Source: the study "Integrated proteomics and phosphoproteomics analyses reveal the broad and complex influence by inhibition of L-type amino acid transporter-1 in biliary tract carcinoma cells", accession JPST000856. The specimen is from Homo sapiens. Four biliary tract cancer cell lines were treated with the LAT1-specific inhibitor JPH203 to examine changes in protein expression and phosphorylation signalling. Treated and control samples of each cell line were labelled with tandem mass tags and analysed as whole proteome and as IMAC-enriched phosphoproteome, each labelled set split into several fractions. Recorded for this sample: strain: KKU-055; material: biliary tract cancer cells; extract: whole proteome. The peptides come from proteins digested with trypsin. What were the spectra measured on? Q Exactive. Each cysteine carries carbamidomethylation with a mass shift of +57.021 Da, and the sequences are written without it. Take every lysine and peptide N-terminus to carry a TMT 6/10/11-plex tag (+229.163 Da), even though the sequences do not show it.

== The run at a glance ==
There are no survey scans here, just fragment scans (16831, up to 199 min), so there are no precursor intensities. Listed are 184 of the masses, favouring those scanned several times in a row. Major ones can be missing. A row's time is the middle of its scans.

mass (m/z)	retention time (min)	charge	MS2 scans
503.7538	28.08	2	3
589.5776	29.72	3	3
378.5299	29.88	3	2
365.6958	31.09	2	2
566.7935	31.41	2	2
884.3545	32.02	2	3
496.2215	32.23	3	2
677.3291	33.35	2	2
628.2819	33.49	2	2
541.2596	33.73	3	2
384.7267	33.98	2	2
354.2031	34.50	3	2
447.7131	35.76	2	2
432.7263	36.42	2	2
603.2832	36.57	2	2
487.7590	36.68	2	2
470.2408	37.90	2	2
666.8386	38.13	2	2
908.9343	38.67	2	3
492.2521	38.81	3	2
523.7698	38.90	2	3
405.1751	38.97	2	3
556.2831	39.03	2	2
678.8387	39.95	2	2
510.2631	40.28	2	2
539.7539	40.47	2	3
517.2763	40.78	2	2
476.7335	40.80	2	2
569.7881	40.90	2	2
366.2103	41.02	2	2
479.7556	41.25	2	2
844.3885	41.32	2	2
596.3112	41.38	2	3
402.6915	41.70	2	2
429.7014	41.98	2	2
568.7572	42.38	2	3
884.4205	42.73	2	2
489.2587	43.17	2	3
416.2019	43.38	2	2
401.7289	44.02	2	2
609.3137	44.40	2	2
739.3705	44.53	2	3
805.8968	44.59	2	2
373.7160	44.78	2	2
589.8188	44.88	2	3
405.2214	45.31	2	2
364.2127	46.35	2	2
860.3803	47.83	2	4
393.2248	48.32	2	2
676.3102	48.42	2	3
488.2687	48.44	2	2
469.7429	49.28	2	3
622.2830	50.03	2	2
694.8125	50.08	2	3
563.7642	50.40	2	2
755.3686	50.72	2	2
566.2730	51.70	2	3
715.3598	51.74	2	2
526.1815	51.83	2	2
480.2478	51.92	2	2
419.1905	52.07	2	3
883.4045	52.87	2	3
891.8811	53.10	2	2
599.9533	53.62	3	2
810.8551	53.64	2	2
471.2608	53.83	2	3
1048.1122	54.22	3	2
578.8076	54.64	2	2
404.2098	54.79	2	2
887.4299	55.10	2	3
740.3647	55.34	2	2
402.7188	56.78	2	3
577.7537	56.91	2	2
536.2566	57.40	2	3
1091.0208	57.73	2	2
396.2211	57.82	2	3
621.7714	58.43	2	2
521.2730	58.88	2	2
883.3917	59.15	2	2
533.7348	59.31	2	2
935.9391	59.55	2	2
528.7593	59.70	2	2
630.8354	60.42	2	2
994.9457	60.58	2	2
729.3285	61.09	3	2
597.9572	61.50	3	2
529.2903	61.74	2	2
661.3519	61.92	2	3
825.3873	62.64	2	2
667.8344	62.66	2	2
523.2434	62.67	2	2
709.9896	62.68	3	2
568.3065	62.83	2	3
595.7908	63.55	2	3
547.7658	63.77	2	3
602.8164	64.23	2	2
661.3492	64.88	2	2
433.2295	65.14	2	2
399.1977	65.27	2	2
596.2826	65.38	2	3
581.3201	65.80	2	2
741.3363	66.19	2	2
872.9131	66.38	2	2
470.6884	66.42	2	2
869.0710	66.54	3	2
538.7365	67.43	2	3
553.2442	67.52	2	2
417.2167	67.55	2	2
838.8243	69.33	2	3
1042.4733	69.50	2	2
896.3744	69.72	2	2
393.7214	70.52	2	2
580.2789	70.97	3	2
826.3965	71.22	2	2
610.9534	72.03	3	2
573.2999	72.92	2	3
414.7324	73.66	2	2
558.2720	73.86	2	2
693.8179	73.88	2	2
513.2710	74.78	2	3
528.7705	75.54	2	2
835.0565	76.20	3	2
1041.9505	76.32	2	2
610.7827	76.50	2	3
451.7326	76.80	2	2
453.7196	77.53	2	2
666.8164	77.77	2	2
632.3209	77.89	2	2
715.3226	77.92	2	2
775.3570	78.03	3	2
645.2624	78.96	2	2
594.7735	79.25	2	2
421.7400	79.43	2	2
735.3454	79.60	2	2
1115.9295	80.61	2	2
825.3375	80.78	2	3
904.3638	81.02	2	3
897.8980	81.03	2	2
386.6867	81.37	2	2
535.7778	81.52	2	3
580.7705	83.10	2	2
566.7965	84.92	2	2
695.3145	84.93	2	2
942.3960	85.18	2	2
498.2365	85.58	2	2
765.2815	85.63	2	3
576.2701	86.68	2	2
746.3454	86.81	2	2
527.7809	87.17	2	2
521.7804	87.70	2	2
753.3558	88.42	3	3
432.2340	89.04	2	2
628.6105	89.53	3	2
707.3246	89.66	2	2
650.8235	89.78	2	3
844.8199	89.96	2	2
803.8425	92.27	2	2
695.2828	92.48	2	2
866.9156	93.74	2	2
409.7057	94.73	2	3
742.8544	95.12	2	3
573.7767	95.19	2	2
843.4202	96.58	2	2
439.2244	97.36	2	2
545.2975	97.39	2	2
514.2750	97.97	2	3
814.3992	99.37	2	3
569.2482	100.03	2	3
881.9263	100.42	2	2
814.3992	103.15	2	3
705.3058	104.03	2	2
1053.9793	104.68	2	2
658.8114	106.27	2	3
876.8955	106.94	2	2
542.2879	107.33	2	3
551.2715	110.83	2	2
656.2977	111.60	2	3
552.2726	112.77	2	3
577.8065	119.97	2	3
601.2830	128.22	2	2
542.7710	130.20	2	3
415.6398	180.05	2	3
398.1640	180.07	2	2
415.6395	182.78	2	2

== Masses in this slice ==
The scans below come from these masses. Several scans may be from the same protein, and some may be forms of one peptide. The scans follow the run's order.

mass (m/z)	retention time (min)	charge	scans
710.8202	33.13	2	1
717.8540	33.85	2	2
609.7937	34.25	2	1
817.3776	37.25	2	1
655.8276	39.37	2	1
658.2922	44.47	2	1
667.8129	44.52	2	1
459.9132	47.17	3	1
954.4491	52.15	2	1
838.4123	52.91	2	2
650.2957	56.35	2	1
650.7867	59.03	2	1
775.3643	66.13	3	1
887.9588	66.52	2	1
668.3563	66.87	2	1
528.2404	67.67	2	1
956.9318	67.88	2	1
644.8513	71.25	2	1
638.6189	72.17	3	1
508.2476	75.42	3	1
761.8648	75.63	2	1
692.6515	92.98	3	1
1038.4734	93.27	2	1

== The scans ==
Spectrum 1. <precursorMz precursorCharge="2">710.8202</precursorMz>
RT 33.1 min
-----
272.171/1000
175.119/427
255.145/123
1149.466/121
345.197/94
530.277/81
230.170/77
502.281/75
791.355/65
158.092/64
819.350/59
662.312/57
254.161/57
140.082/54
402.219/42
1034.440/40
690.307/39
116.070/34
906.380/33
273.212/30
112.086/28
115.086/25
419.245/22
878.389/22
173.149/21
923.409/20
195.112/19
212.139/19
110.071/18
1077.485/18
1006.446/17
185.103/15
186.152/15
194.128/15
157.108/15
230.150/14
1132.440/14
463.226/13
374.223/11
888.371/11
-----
Labelled peaks: y1 +R = 175.119, y2 +P = 272.171, b1 +D = 345.197, b2 +G = 402.219, b3 +Q = 530.277, b4 +C = 690.307, b5 +E = 819.350, b6 +S = 906.380, b7 +Q = 1034.440, b8 +D = 1149.466, y1-18 = 157.108, y1-17 = 158.092, y2-18 = 254.161, y2-17 = 255.145, b6-18 = 888.371, b8-17 = 1132.440, a2 = 374.223, a3 = 502.281, a4 = 662.312, a5 = 791.355, a6 = 878.389, a7 = 1006.446, immonium R-17 = 112.086, tag ion = 230.170
ID: DGQCESQDPR
Estimated confidence: 99%
Protein: Little elongation complex subunit 1 (ICE1, Q9Y2F5)

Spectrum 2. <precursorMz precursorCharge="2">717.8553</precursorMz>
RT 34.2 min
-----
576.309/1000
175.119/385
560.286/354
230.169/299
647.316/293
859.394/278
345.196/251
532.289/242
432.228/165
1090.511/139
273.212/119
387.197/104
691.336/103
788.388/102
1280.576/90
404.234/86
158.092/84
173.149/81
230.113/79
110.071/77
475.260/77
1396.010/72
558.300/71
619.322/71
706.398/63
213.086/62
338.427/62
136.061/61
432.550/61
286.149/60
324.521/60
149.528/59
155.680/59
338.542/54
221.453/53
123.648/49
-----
Labelled peaks: y1 +R = 175.119, y4 +ATQ = 475.260, y5 +T = 576.309, y6 +N[+0.9840] = 691.336, y7 +P = 788.388, y10 +SQS = 1090.511, b1 +D = 345.196, b2 +S = 432.228, b3 +Q = 560.286, b4 +S = 647.316, b6 +PN[+0.9840] = 859.394, y1-17 = 158.092, y2-17 = 286.149, y3-17 = 387.197, y5-18 = 558.300, a2 = 404.234, a3 = 532.289, a4 = 619.322, int PN[+0.9840] = 213.086, int TQ = 230.113, tag ion = 230.169
ID: DSQSPN[+0.9840]TATQR
Estimated confidence: 99%
Protein: Transportin-2 (TNPO2, O14787)

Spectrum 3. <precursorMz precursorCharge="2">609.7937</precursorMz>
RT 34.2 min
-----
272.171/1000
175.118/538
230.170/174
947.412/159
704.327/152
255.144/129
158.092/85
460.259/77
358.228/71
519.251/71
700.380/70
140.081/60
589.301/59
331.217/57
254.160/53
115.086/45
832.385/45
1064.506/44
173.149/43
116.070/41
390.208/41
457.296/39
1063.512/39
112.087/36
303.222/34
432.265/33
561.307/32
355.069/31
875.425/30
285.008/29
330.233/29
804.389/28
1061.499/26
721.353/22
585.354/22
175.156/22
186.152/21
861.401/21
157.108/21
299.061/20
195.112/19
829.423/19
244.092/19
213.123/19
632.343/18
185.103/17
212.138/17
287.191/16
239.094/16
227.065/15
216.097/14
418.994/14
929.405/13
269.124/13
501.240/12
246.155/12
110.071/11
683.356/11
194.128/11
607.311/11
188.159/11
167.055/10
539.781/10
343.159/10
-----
Labelled peaks: y1 +R = 175.118, y2 +P = 272.171, b1 +T = 331.217, b2 +E = 460.259, b3 +E = 589.301, b4 +D = 704.327, b5 +Q = 832.385, b6 +D = 947.412, y1-18 = 157.108, y1-17 = 158.092, y2-18 = 254.160, y2-17 = 255.144, b6-18 = 929.405, a1 = 303.222, a2 = 432.265, a3 = 561.307, a5 = 804.389, int DQ-28 = 216.097, int DQ = 244.092, immonium R-17 = 112.087, tag ion = 230.170
ID: TEEDQDPR
Estimated confidence: 99%
Protein: Midasin (MDN1, Q9NU22)

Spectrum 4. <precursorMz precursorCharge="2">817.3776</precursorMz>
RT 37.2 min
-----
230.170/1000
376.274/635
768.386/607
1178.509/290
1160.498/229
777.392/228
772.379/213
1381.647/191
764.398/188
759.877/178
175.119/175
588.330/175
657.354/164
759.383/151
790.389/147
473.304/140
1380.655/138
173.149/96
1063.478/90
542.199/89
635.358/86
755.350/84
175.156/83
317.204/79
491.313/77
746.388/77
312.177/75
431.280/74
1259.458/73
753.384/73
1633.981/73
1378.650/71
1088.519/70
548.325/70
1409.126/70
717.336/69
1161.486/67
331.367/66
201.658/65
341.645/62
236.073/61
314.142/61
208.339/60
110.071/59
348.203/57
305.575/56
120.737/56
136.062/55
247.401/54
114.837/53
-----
Labelled peaks: y1 +K = 376.274, y3 +GD = 548.325, y4 +S = 635.358, y5 +E = 764.398, b1 +S = 317.204, b2 +R = 473.304, b3 +D = 588.330, y5-18 = 746.388, y8-98 = 1063.478, b4-98 = 657.354, b5-98 = 772.379, b9-98 = 1160.498, parent-98(2+) = 768.386, tag ion = 230.170
ID: SRDS[+79.9663]DESGDK
Estimated confidence: 95%
Protein: Torsin-1A-interacting protein 1 (TOR1AIP1, Q5JTV8)

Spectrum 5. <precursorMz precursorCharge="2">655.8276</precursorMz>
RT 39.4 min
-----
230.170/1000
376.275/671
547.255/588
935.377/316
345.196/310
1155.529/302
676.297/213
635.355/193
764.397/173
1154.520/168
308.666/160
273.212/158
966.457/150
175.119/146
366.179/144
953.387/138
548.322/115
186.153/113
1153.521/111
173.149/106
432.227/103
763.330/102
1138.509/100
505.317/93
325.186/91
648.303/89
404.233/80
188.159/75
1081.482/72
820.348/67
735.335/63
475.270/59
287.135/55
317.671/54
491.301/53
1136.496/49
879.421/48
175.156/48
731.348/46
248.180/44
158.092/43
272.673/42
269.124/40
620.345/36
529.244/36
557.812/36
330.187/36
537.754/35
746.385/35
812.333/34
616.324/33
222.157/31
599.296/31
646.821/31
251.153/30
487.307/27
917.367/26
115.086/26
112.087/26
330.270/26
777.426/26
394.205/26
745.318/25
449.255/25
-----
Against scan 4, this peptide measures about 323.10 Da lighter. Recurring here: scan 4's y1, y3, y4 and y5.
Labelled peaks: y1 +K = 376.275, y2 +D = 491.301, y3 +G = 548.322, y4 +S = 635.355, y5 +E = 764.397, y6 +D = 879.421, y7 +S = 966.457, b1 +D = 345.196, b2 +S = 432.227, b3 +D = 547.255, b4 +E = 676.297, b5 +S = 763.330, b6 +G = 820.348, b7 +D = 935.377, y5-18 = 746.385, b3-18 = 529.244, b5-18 = 745.318, b7-18 = 917.367, a2 = 404.233, a4 = 648.303, a5 = 735.335, parent-18(2+) = 646.821, tag ion = 230.170
ID: DSDESGDK
Estimated confidence: 99%
Protein: Torsin-1A-interacting protein 1 (TOR1AIP1, Q5JTV8)

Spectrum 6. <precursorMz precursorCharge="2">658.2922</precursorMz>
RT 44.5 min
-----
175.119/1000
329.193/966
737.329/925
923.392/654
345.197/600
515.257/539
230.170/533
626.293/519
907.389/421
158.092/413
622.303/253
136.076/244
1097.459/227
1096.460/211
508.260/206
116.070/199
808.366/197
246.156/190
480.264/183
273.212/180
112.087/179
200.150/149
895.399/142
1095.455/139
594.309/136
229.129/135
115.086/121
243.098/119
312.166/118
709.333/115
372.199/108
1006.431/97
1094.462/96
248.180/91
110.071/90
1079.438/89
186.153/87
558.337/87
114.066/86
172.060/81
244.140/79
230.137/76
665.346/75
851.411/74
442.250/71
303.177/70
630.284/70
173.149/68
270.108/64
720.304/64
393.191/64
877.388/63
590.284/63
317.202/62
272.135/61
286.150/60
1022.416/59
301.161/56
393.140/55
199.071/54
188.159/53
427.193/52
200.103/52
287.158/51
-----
Labelled peaks: y1 +R = 175.119, y2 +A = 246.156, y3 +M[+15.9949] = 393.191, b1 +D = 345.197, b2 +Y = 508.260, b3 +N = 622.303, b4 +D = 737.329, b5 +A = 808.366, b6 +D = 923.392, y1-17 = 158.092, y2-17 = 229.129, y3-64 = 329.193, y5-64 = 515.257, y6-64 = 630.284, y8-64 = 907.389, b4-17 = 720.304, b7-64 = 1006.431, a1 = 317.202, a2 = 480.264, a3 = 594.309, a4 = 709.333, a6 = 895.399, parent-64(2+) = 626.293, int YND = 393.140, immonium R-17 = 112.087, immonium Y = 136.076, tag ion = 230.170
ID: DYNDADM[+15.9949]AR
Estimated confidence: 99%
Protein: LRP chaperone MESD (MESD, Q14696)

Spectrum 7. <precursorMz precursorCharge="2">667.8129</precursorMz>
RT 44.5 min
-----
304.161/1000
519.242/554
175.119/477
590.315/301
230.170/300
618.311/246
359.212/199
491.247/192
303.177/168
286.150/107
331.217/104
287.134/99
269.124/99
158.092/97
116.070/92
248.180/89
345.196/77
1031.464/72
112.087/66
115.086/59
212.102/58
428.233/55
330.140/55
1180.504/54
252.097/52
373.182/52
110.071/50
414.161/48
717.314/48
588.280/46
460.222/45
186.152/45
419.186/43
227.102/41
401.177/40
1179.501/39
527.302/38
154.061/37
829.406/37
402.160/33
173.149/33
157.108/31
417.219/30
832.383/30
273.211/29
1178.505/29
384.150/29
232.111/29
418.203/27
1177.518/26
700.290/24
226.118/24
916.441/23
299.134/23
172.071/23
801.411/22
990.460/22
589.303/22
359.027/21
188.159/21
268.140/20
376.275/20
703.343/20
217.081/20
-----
Labelled peaks: y1 +R = 175.119, y2 +E = 304.161, y3 +N[+0.9840] = 419.186, y6 +PNS = 717.314, b1 +E = 359.212, b2 +C = 519.242, b3 +V = 618.311, b5 +PN = 829.406, b6 +S = 916.441, b7 +N[+0.9840] = 1031.464, y1-18 = 157.108, y1-17 = 158.092, y2-18 = 286.150, y2-17 = 287.134, y3-18 = 401.177, y3-17 = 402.160, y6-17 = 700.290, a1 = 331.217, a2 = 491.247, a3 = 590.315, a5 = 801.411, int PN = 212.102, int PNS = 299.134, int PNSN[+0.9840] = 414.161, immonium R-17 = 112.087, tag ion = 230.170
ID: ECVPNSN[+0.9840]ER
Estimated confidence: 99%
Protein: Serotransferrin (TF, Q29443, Bos taurus), a common contaminant

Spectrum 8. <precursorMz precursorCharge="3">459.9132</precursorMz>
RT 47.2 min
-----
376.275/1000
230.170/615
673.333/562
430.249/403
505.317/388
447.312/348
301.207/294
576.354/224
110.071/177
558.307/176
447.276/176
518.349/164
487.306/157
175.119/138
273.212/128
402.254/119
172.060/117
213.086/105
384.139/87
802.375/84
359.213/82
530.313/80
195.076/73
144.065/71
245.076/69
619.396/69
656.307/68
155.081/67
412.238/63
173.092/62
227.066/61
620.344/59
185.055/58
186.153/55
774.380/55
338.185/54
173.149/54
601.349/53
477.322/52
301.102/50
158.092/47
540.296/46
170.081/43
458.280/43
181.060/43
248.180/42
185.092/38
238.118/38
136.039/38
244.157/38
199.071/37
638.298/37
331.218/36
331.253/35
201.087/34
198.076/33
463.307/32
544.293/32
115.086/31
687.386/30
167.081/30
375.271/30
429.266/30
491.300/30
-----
Labelled peaks: y1 +K = 376.275, y2 +E = 505.317, y3 +A = 576.354, b1 +A = 301.207, b2 +E = 430.249, b3 +Q = 558.307, b4 +D = 673.333, b5 +E = 802.375, y2-18 = 487.306, y2-18(2+) = 244.157, y4-18 = 687.386, b2-18 = 412.238, b3-18 = 540.296, b4-17 = 656.307, a1 = 273.212, a2 = 402.254, a3 = 530.313, a5 = 774.380, int EA-28 = 173.092, int EA = 201.087, int DE-18 = 227.066, int DE = 245.076, tag ion = 230.170
ID: AEQDEAEK
Estimated confidence: 99%
Protein: Ribosome biogenesis regulatory protein homolog (RRS1, Q15050)

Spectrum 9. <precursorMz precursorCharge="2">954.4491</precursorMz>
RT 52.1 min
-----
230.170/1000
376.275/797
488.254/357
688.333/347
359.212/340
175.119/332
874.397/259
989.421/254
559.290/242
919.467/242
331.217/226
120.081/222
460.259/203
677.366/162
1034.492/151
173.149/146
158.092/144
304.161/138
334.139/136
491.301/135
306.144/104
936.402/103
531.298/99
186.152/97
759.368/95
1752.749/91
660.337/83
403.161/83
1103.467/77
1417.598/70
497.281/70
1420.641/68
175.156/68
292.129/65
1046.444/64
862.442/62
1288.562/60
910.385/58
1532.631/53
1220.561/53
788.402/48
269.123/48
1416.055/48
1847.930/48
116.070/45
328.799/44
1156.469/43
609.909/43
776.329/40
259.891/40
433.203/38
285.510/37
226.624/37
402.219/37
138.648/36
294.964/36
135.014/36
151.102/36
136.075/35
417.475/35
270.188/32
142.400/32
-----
Labelled peaks: y1 +K = 376.275, y2 +D = 491.301, y4 +GE = 677.366, y6 +GQ = 862.442, y7 +G = 919.467, y8 +D = 1034.492, y10 +AD = 1220.561, y12 +AE = 1420.641, b1 +E = 359.212, b2 +E = 488.254, b3 +A = 559.290, b4 +E = 688.333, b5 +A = 759.368, b6 +D = 874.397, b7 +D = 989.421, b8 +G = 1046.444, b9 +G = 1103.467, b12 +QGE = 1417.598, y4-17 = 660.337, y5-17 = 788.402, a1 = 331.217, a2 = 460.259, a3 = 531.298, tag ion = 230.170
ID: EEAEADDGGQGEDK
Estimated confidence: 99%
Protein: Midasin (MDN1, Q9NU22)

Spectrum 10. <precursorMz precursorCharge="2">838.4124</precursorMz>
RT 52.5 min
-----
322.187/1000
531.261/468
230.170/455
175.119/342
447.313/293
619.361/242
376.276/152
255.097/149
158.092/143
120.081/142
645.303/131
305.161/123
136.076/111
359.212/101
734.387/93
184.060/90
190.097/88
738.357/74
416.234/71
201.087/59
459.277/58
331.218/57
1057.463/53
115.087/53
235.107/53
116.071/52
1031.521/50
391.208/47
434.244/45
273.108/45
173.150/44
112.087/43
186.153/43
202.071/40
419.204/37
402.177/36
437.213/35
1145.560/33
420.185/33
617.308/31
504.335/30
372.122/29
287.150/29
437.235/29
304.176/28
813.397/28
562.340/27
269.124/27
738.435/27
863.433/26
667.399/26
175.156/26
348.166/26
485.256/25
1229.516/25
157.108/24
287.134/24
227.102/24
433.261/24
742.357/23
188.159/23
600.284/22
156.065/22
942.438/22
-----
Labelled peaks: y1 +K = 376.276, y2 +A = 447.313, y3 +D = 562.340, y4 +G = 619.361, y5 +N[+0.9840] = 734.387, y6 +E = 863.433, y8 +PA = 1031.521, y9 +N = 1145.560, b1 +E = 359.212, b2 +G = 416.234, b3 +N[+0.9840] = 531.261, b4 +N = 645.303, b5 +P = 742.357, b6 +A = 813.397, b7 +E = 942.438, b8 +N[+0.9840] = 1057.463, b10 +GD = 1229.516, a1 = 331.218, a4 = 617.308, tag ion = 230.170
ID: EGN[+0.9840]NPAEN[+0.9840]GDAK
Estimated confidence: 99%
Protein: Non-histone chromosomal protein HMG-17 (HMGN2, P05204)

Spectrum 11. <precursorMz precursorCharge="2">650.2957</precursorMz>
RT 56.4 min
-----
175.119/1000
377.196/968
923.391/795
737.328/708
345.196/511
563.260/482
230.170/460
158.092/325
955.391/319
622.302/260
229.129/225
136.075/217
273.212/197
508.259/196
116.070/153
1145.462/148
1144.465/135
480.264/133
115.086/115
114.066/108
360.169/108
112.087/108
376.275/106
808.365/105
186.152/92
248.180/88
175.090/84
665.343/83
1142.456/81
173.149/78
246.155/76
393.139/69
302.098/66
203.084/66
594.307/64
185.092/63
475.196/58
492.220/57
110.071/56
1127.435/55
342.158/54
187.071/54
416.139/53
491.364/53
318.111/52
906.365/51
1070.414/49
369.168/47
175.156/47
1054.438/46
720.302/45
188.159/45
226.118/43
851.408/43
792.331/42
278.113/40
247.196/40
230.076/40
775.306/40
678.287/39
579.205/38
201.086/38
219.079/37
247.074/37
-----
Against scan 6, the neutral mass is about 15.99 Da lighter. The peaks in common include that scan's b1, b2, b3, b4, b5, b6, y1 and y2. Moved by the same mass: scan 6's y3 to 377.196.
Labelled peaks: y1 +R = 175.119, y2 +A = 246.155, y3 +M = 377.196, y4 +D = 492.220, y5 +A = 563.260, y6 +D = 678.287, y7 +N = 792.331, y8 +Y = 955.391, b1 +D = 345.196, b2 +Y = 508.259, b3 +N = 622.302, b4 +D = 737.328, b5 +A = 808.365, b6 +D = 923.391, b7 +M = 1054.438, y1-17 = 158.092, y2-17 = 229.129, y3-17 = 360.169, y4-17 = 475.196, y7-17 = 775.306, b4-17 = 720.302, b6-17 = 906.365, a2 = 480.264, a3 = 594.307, int MA-28 = 175.090, int DA = 187.071, int MA = 203.084, int DM-28 = 219.079, int ND = 230.076, int DM = 247.074, int YN = 278.113, int DAD = 302.098, int ADM = 318.111, int YND = 393.139, int NDAD = 416.139, immonium R-17 = 112.087, immonium Y = 136.075, tag ion = 230.170
ID: DYNDADMAR
Estimated confidence: 99%
Protein: LRP chaperone MESD (MESD, Q14696)

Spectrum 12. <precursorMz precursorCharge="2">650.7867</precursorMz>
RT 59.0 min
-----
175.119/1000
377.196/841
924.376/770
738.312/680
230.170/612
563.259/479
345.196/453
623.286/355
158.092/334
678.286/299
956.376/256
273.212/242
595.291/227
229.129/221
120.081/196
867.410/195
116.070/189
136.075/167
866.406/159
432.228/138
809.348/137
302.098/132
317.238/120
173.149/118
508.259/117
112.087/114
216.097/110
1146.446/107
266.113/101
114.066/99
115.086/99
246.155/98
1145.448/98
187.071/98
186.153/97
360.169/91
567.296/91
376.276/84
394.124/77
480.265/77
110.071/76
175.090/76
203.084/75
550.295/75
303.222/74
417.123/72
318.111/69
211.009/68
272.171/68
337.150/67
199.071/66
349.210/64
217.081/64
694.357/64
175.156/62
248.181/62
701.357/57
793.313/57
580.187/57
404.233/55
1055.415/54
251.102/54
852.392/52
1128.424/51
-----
Relative to scan 11, this peptide measures about 0.98 Da heavier. The peaks in common include that scan's b1, b2, y1, y2, y3, y5 and y6. Moved by the same mass: that scan's b3 to 623.286, b4 to 738.312, b5 to 809.348, b6 to 924.376, b7 to 1055.415.
Labelled peaks: y1 +R = 175.119, y2 +A = 246.155, y3 +M = 377.196, y5 +AD = 563.259, y6 +D = 678.286, y7 +N[+0.9840] = 793.313, y8 +Y = 956.376, b1 +D = 345.196, b2 +Y = 508.259, b3 +N[+0.9840] = 623.286, b4 +D = 738.312, b5 +A = 809.348, b6 +D = 924.376, b7 +M = 1055.415, y1-17 = 158.092, y2-17 = 229.129, y3-17 = 360.169, a2 = 480.265, a3 = 595.291, int MA-28 = 175.090, int DA = 187.071, int MA = 203.084, int N[+0.9840]DA = 302.098, int ADM = 318.111, int YN[+0.9840]D = 394.124, int N[+0.9840]DAD = 417.123, immonium R-17 = 112.087, immonium Y = 136.075, tag ion = 230.170
ID: DYN[+0.9840]DADMAR
Estimated confidence: 99%
Protein: LRP chaperone MESD (MESD, Q14696)

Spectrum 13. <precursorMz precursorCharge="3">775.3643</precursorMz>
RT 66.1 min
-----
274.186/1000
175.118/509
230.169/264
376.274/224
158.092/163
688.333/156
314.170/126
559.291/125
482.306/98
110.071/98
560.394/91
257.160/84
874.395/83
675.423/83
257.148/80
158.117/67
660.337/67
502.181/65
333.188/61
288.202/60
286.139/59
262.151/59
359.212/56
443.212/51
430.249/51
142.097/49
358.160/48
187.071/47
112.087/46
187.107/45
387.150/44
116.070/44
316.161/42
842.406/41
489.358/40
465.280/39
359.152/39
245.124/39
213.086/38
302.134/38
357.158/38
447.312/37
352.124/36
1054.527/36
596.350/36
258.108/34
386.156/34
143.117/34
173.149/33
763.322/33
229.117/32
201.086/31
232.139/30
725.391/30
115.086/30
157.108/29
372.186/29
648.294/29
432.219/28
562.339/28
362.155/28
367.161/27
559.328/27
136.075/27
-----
Labelled peaks: y1 +R = 175.118, y2 +L = 288.202, y4 +PP = 482.306, y5 +N = 596.350, y6 +E = 725.391, y9 +NSQ = 1054.527, b1 +E = 359.212, b2 +A = 430.249, b3 +E = 559.291, b4 +E = 688.333, b6 +PG = 842.406, y1-18 = 157.108, y1-17 = 158.092, y4-17 = 465.280, y16-18(2+) = 874.395, a4 = 660.337, int PGPD = 367.161, immonium R-17 = 112.087, tag ion = 230.169
ID: EAEEPGPDSENSQENPPLR
Estimated confidence: 99%
Protein: MAP kinase-activating death domain protein (MADD, Q8WXG6)

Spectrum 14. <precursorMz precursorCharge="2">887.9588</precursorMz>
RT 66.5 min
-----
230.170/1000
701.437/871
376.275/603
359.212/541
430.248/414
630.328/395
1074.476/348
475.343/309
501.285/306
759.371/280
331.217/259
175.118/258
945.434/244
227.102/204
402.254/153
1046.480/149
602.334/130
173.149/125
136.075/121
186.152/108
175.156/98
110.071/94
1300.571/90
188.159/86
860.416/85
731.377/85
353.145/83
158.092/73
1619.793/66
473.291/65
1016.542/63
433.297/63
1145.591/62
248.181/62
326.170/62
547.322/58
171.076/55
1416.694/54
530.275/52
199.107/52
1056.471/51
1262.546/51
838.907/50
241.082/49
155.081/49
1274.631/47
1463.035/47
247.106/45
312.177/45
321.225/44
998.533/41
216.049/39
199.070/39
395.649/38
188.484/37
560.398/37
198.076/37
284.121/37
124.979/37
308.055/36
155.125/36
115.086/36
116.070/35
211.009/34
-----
Labelled peaks: y1 +K = 376.275, y2 +V = 475.343, y4 +PE = 701.437, y7 +EGE = 1016.542, y8 +E = 1145.591, y9 +E = 1274.631, y11 +AA = 1416.694, b1 +E = 359.212, b2 +A = 430.248, b3 +A = 501.285, b4 +E = 630.328, b5 +E = 759.371, b7 +EG = 945.434, b8 +E = 1074.476, b10 +PE = 1300.571, y7-18 = 998.533, b8-18 = 1056.471, a1 = 331.217, a2 = 402.254, a3 = 473.291, a4 = 602.334, a5 = 731.377, a8 = 1046.480, int EP-28 = 199.107, int EP = 227.102, int GEP = 284.121, int PEV = 326.170, tag ion = 230.170
ID: EAAEEEGEPEVK
Estimated confidence: 99%
Protein: Tyrosyl-DNA phosphodiesterase 2 (TDP2, O95551)

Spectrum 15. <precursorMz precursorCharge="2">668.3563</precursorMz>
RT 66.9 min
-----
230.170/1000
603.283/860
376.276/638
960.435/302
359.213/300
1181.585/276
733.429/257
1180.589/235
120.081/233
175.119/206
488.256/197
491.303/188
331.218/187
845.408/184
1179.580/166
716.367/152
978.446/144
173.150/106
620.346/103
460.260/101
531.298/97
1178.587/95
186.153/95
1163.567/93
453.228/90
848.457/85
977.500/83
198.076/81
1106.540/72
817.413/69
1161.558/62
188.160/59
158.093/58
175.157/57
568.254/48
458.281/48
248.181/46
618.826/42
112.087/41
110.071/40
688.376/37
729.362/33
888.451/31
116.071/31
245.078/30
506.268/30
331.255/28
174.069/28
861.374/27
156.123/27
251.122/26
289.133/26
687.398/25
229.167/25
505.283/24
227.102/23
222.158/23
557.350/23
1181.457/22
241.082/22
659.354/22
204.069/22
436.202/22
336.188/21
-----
Labelled peaks: y1 +K = 376.276, y2 +D = 491.303, y3 +E = 620.346, y4 +L = 733.429, y5 +D = 848.457, y6 +E = 977.500, b1 +E = 359.213, b2 +E = 488.256, b3 +D = 603.283, b4 +L = 716.367, b5 +E = 845.408, b6 +D = 960.435, a1 = 331.218, a2 = 460.260, a4 = 688.376, a5 = 817.413, parent-18(2+) = 659.354, int ED = 245.078, tag ion = 230.170
ID: EEDLEDK
Estimated confidence: 99%
Protein: Heat shock protein 105 kDa (HSPH1, Q92598)

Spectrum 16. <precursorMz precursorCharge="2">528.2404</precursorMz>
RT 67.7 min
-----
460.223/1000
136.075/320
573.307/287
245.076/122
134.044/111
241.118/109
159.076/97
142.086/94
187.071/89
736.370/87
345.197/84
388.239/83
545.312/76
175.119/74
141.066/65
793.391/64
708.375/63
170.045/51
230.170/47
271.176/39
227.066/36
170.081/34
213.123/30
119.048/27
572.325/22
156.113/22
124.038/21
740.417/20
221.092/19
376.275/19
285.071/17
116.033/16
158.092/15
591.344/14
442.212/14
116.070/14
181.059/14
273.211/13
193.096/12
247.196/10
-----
Labelled peaks: y1 +D = 134.044, b1 +N[+0.9840] = 345.197, b2 +D = 460.223, b3 +I = 573.307, b4 +Y = 736.370, b5 +G = 793.391, y1-18 = 116.033, y2-18 = 245.076, b2-18 = 442.212, a3 = 545.312, a4 = 708.375, int GE-28 = 159.076, int GE = 187.071, int YG-28 = 193.096, int YG = 221.092, immonium Y = 136.075, tag ion = 230.170
ID: N[+0.9840]DIYGED
Estimated confidence: 99%
Protein: Rab GDP dissociation inhibitor beta (GDI2, P50395)

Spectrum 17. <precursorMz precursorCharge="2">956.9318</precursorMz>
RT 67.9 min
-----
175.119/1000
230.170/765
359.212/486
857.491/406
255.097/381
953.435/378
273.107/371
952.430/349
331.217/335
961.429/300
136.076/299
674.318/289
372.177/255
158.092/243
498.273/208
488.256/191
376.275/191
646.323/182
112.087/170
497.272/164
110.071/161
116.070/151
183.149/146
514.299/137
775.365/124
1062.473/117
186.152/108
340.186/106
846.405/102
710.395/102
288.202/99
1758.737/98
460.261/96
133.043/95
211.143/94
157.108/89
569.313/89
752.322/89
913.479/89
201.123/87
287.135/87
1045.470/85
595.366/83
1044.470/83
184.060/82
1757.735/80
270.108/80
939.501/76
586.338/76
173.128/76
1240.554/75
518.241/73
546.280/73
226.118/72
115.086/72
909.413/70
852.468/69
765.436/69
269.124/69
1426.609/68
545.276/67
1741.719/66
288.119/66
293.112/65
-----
Labelled peaks: y1 +R = 175.119, y2 +L = 288.202, y6 = 752.322, y8 +TV = 952.430, b1 +E = 359.212, b2 +E = 488.256, b3 +G = 545.276, b4 +E = 674.318, b5 +T = 775.365, b6 +A = 846.405, b7 +D = 961.429, b8 +T = 1062.473, y1-18 = 157.108, y1-17 = 158.092, y4-17 = 518.241, b8-18 = 1044.470, a1 = 331.217, a2 = 460.261, a4 = 646.323, int GET-18 = 270.108, int GET = 288.119, immonium R-17 = 112.087, immonium C(cam) = 133.043, tag ion = 230.170, y8 M+1 = 953.435, b8-18 M+1 = 1045.470
ID: EEGETADTVGCCSLR
Estimated confidence: 99%
Protein: DNA topoisomerase 1 (TOP1, P11387)

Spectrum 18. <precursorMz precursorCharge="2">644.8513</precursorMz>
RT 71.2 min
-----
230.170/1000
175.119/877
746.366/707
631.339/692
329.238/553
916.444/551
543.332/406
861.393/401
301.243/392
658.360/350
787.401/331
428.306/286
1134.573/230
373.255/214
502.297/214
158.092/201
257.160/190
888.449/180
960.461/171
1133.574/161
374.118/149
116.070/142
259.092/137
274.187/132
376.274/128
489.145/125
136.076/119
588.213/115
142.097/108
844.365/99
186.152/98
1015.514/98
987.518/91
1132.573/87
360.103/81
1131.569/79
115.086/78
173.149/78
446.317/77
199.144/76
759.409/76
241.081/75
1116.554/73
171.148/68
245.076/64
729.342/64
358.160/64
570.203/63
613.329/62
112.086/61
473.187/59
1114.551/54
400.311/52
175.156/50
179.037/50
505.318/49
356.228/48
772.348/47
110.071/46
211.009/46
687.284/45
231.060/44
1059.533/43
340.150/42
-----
Labelled peaks: y1 +R = 175.119, y2 +V = 274.187, y3 +V = 373.255, y4 +E = 502.297, y5 +E = 631.339, y6 +D = 746.366, y7 +N[+0.9840] = 861.393, y8 +V = 960.461, b1 +V = 329.238, b2 +V = 428.306, b3 +N[+0.9840] = 543.332, b4 +D = 658.360, b5 +E = 787.401, b6 +E = 916.444, b7 +V = 1015.514, y1-17 = 158.092, y2-17 = 257.160, y3-17 = 356.228, y5-18 = 613.329, y6-17 = 729.342, y7-17 = 844.365, a1 = 301.243, a2 = 400.311, a5 = 759.409, a6 = 888.449, a7 = 987.518, int VV-28 = 171.148, int VV = 199.144, int N[+0.9840]D = 231.060, int EE-18 = 241.081, int DE = 245.076, int EE = 259.092, int EEV-18 = 340.150, int EEV = 358.160, int N[+0.9840]DE = 360.103, int DEE = 374.118, int DEEV = 473.187, int N[+0.9840]DEE = 489.145, immonium R-17 = 112.086, tag ion = 230.170
ID: VVN[+0.9840]DEEVVR
Estimated confidence: 99%
Protein: Small subunit processome component 20 homolog (UTP20, O75691)

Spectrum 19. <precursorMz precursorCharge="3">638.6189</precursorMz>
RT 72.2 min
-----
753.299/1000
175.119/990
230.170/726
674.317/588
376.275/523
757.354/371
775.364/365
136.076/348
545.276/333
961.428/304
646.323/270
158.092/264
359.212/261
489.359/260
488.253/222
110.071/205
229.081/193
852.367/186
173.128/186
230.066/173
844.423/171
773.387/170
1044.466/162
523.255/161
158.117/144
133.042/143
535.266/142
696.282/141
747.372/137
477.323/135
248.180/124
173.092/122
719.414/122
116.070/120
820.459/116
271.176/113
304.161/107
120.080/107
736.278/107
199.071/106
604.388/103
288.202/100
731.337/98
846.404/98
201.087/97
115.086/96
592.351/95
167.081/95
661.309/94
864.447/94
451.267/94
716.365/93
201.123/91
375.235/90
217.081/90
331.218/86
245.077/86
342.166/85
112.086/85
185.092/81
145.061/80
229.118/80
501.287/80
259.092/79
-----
Labelled peaks: nothing assigned
ID: none found

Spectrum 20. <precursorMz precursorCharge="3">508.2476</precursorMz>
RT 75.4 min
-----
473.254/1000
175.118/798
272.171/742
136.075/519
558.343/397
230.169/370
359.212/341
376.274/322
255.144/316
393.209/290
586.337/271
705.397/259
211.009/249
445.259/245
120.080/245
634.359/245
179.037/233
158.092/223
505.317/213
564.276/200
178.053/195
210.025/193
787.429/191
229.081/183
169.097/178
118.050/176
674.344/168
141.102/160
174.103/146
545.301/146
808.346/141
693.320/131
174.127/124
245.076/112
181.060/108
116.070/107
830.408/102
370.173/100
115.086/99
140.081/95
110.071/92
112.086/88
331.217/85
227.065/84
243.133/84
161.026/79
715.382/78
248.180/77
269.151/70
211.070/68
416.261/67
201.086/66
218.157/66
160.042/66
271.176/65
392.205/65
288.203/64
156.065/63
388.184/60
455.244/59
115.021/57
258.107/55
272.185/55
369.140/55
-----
Labelled peaks: y1 +R = 175.118, y2 +P = 272.171, y4 +YE = 564.276, y5 +E = 693.320, y6 +D = 808.346, b1 +E = 359.212, b2 +N = 473.254, b3 +L = 586.337, b4 +E = 715.382, b5 +D = 830.408, y1-17 = 158.092, y2-17 = 255.144, b2-18 = 455.244, a1 = 331.217, a2 = 445.259, a3 = 558.343, int ED-18 = 227.065, int LE = 243.133, int ED = 245.076, immonium R-17 = 112.086, immonium Y = 136.075, tag ion = 230.169
ID: ENLEDEYEPR
Estimated confidence: 99%
Protein: DNA primase large subunit (PRIM2, P49643)

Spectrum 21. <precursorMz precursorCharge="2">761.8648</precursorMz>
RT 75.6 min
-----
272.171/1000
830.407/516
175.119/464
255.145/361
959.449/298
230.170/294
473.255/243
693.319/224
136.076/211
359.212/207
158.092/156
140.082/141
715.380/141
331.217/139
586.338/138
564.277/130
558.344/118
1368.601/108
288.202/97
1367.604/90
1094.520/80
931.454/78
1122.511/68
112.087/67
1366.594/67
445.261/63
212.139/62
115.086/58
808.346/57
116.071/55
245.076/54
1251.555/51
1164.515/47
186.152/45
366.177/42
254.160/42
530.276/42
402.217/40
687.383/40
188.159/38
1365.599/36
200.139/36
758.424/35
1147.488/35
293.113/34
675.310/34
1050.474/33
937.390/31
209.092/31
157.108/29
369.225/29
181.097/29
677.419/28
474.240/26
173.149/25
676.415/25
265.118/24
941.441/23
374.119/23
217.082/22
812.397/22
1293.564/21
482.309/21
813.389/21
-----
The same neutral mass as scan 20, in a different charge state and at about the same time. The peaks in common include that scan's b3, b4, b5, y1, y2, y4, y5 and y6.
Labelled peaks: y1 +R = 175.119, y2 +P = 272.171, y4 +YE = 564.277, y5 +E = 693.319, y6 +D = 808.346, y7 +E = 937.390, y8 +L = 1050.474, y9 +N = 1164.515, b1 +E = 359.212, b2 +N = 473.255, b3 +L = 586.338, b4 +E = 715.380, b5 +D = 830.407, b6 +E = 959.449, b7 +Y = 1122.511, b8 +E = 1251.555, y1-18 = 157.108, y1-17 = 158.092, y2-18 = 254.160, y2-17 = 255.145, y5-18 = 675.310, y9-17 = 1147.488, b5-18 = 812.397, b6-18 = 941.441, a1 = 331.217, a2 = 445.261, a3 = 558.344, a4 = 687.383, a6 = 931.454, a7 = 1094.520, int ED-28 = 217.082, int ED = 245.076, int EY-28 = 265.118, int EY = 293.113, int EDE = 374.119, immonium R-17 = 112.087, immonium Y = 136.076, tag ion = 230.170
ID: ENLEDEYEPR
Estimated confidence: 99%
Protein: DNA primase large subunit (PRIM2, P49643)

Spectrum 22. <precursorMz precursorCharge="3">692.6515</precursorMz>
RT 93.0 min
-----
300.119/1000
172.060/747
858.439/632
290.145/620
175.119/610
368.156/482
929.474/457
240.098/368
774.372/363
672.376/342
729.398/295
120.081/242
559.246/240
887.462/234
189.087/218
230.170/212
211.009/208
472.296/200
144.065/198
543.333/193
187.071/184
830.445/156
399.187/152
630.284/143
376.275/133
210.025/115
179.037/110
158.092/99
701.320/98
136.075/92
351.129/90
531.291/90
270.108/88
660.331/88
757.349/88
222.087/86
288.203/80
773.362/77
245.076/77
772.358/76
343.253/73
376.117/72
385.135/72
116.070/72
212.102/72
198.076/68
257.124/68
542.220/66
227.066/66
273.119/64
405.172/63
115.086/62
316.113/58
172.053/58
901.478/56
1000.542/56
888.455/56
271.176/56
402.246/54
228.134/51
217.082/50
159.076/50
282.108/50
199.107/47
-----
Labelled peaks: y1 +R = 175.119, y2 +D = 290.145, y3 +D = 405.172, y5 +PG = 559.246, y6 +A = 630.284, y7 +A = 701.320, y8 +A = 772.358, b1 +L = 343.253, b2 +E = 472.296, b3 +A = 543.333, b4 +E = 672.376, b5 +G = 729.398, b6 +E = 858.439, b7 +A = 929.474, y1-17 = 158.092, y2-17 = 273.119, y5-17 = 542.220, a6 = 830.445, a7 = 901.478, int PGD = 270.108, int EGE = 316.113, int MED = 376.117, int PGDD = 385.135, tag ion = 230.170
ID: LEAEGEAMEDAAAPGDDR
Estimated confidence: 99%
Protein: Isoform 2 of NADH dehydrogenase [ubiquinone] flavoprotein 3, mitochondrial (NDUFV3, P56181-2)

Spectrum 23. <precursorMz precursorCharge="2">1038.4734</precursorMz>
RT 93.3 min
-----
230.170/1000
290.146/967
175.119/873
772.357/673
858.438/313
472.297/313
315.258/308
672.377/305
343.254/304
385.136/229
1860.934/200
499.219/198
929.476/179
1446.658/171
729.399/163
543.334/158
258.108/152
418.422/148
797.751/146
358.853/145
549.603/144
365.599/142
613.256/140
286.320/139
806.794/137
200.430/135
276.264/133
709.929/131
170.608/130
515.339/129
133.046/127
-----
Same neutral mass as scan 22, in a different charge state and at about the same time. Recurring here: that scan's b3, b4, b5, b6, b7, y1, y2 and y8.
Labelled peaks: y1 +R = 175.119, y2 +D = 290.146, y8 = 772.357, b1 +L = 343.254, b2 +E = 472.297, b3 +A = 543.334, b4 +E = 672.377, b5 +G = 729.399, b6 +E = 858.438, b7 +A = 929.476, b12 = 1446.658, y6-17 = 613.256, a1 = 315.258, a3 = 515.339, int AEG = 258.108, int PGDD = 385.136, tag ion = 230.170
ID: LEAEGEAMEDAAAPGDDR
Estimated confidence: 99%
Protein: Isoform 2 of NADH dehydrogenase [ubiquinone] flavoprotein 3, mitochondrial (NDUFV3, P56181-2)

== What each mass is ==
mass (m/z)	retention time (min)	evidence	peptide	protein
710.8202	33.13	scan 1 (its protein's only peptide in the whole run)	DGQCESQDPR	ICE1 (rests on one peptide)
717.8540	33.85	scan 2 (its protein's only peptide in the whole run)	DSQSPN[+0.9840]TATQR	TNPO2 (rests on one peptide)
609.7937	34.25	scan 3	TEEDQDPR	MDN1
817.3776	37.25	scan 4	SRDS[+79.9663]DESGDK	TOR1AIP1
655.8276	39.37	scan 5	DSDESGDK	TOR1AIP1
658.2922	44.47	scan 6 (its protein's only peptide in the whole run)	DYNDADM[+15.9949]AR	MESD (rests on one peptide)
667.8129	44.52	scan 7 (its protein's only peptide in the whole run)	ECVPNSN[+0.9840]ER	TF of Bos taurus, a contaminant (rests on one peptide)
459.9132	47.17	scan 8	AEQDEAEK	RRS1
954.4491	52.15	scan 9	EEAEADDGGQGEDK	MDN1
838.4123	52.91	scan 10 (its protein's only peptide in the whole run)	EGN[+0.9840]NPAEN[+0.9840]GDAK	HMGN2 (rests on one peptide)
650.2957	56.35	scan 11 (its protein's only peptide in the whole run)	DYNDADMAR	MESD (rests on one peptide)
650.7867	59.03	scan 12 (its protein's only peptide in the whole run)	DYN[+0.9840]DADMAR	MESD (rests on one peptide)
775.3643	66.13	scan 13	EAEEPGPDSENSQENPPLR	MADD
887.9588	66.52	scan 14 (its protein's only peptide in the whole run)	EAAEEEGEPEVK	TDP2 (rests on one peptide)
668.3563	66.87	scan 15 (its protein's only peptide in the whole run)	EEDLEDK	HSPH1 (rests on one peptide)
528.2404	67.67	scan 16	N[+0.9840]DIYGED	GDI2
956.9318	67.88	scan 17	EEGETADTVGCCSLR	TOP1
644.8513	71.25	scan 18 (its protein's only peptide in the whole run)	VVN[+0.9840]DEEVVR	UTP20 (rests on one peptide)
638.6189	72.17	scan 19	unassigned	-
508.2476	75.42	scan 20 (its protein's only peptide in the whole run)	ENLEDEYEPR	PRIM2 (rests on one peptide)
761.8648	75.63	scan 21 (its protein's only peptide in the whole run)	ENLEDEYEPR	PRIM2 (rests on one peptide)
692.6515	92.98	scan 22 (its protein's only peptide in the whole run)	LEAEGEAMEDAAAPGDDR	NDUFV3 (rests on one peptide)
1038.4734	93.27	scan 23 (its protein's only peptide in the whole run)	LEAEGEAMEDAAAPGDDR	NDUFV3 (rests on one peptide)

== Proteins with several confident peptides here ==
- Scans 3 and 9: 2 peptides of Midasin (MDN1, Q9NU22). These scans cover residues 4835-4848 and 5234-5241 of its 5596 residues.
- Scans 4 and 5: 2 peptides of Torsin-1A-interacting protein 1 (TOR1AIP1, Q5JTV8). These scans cover residues 239-248 of its 583 residues.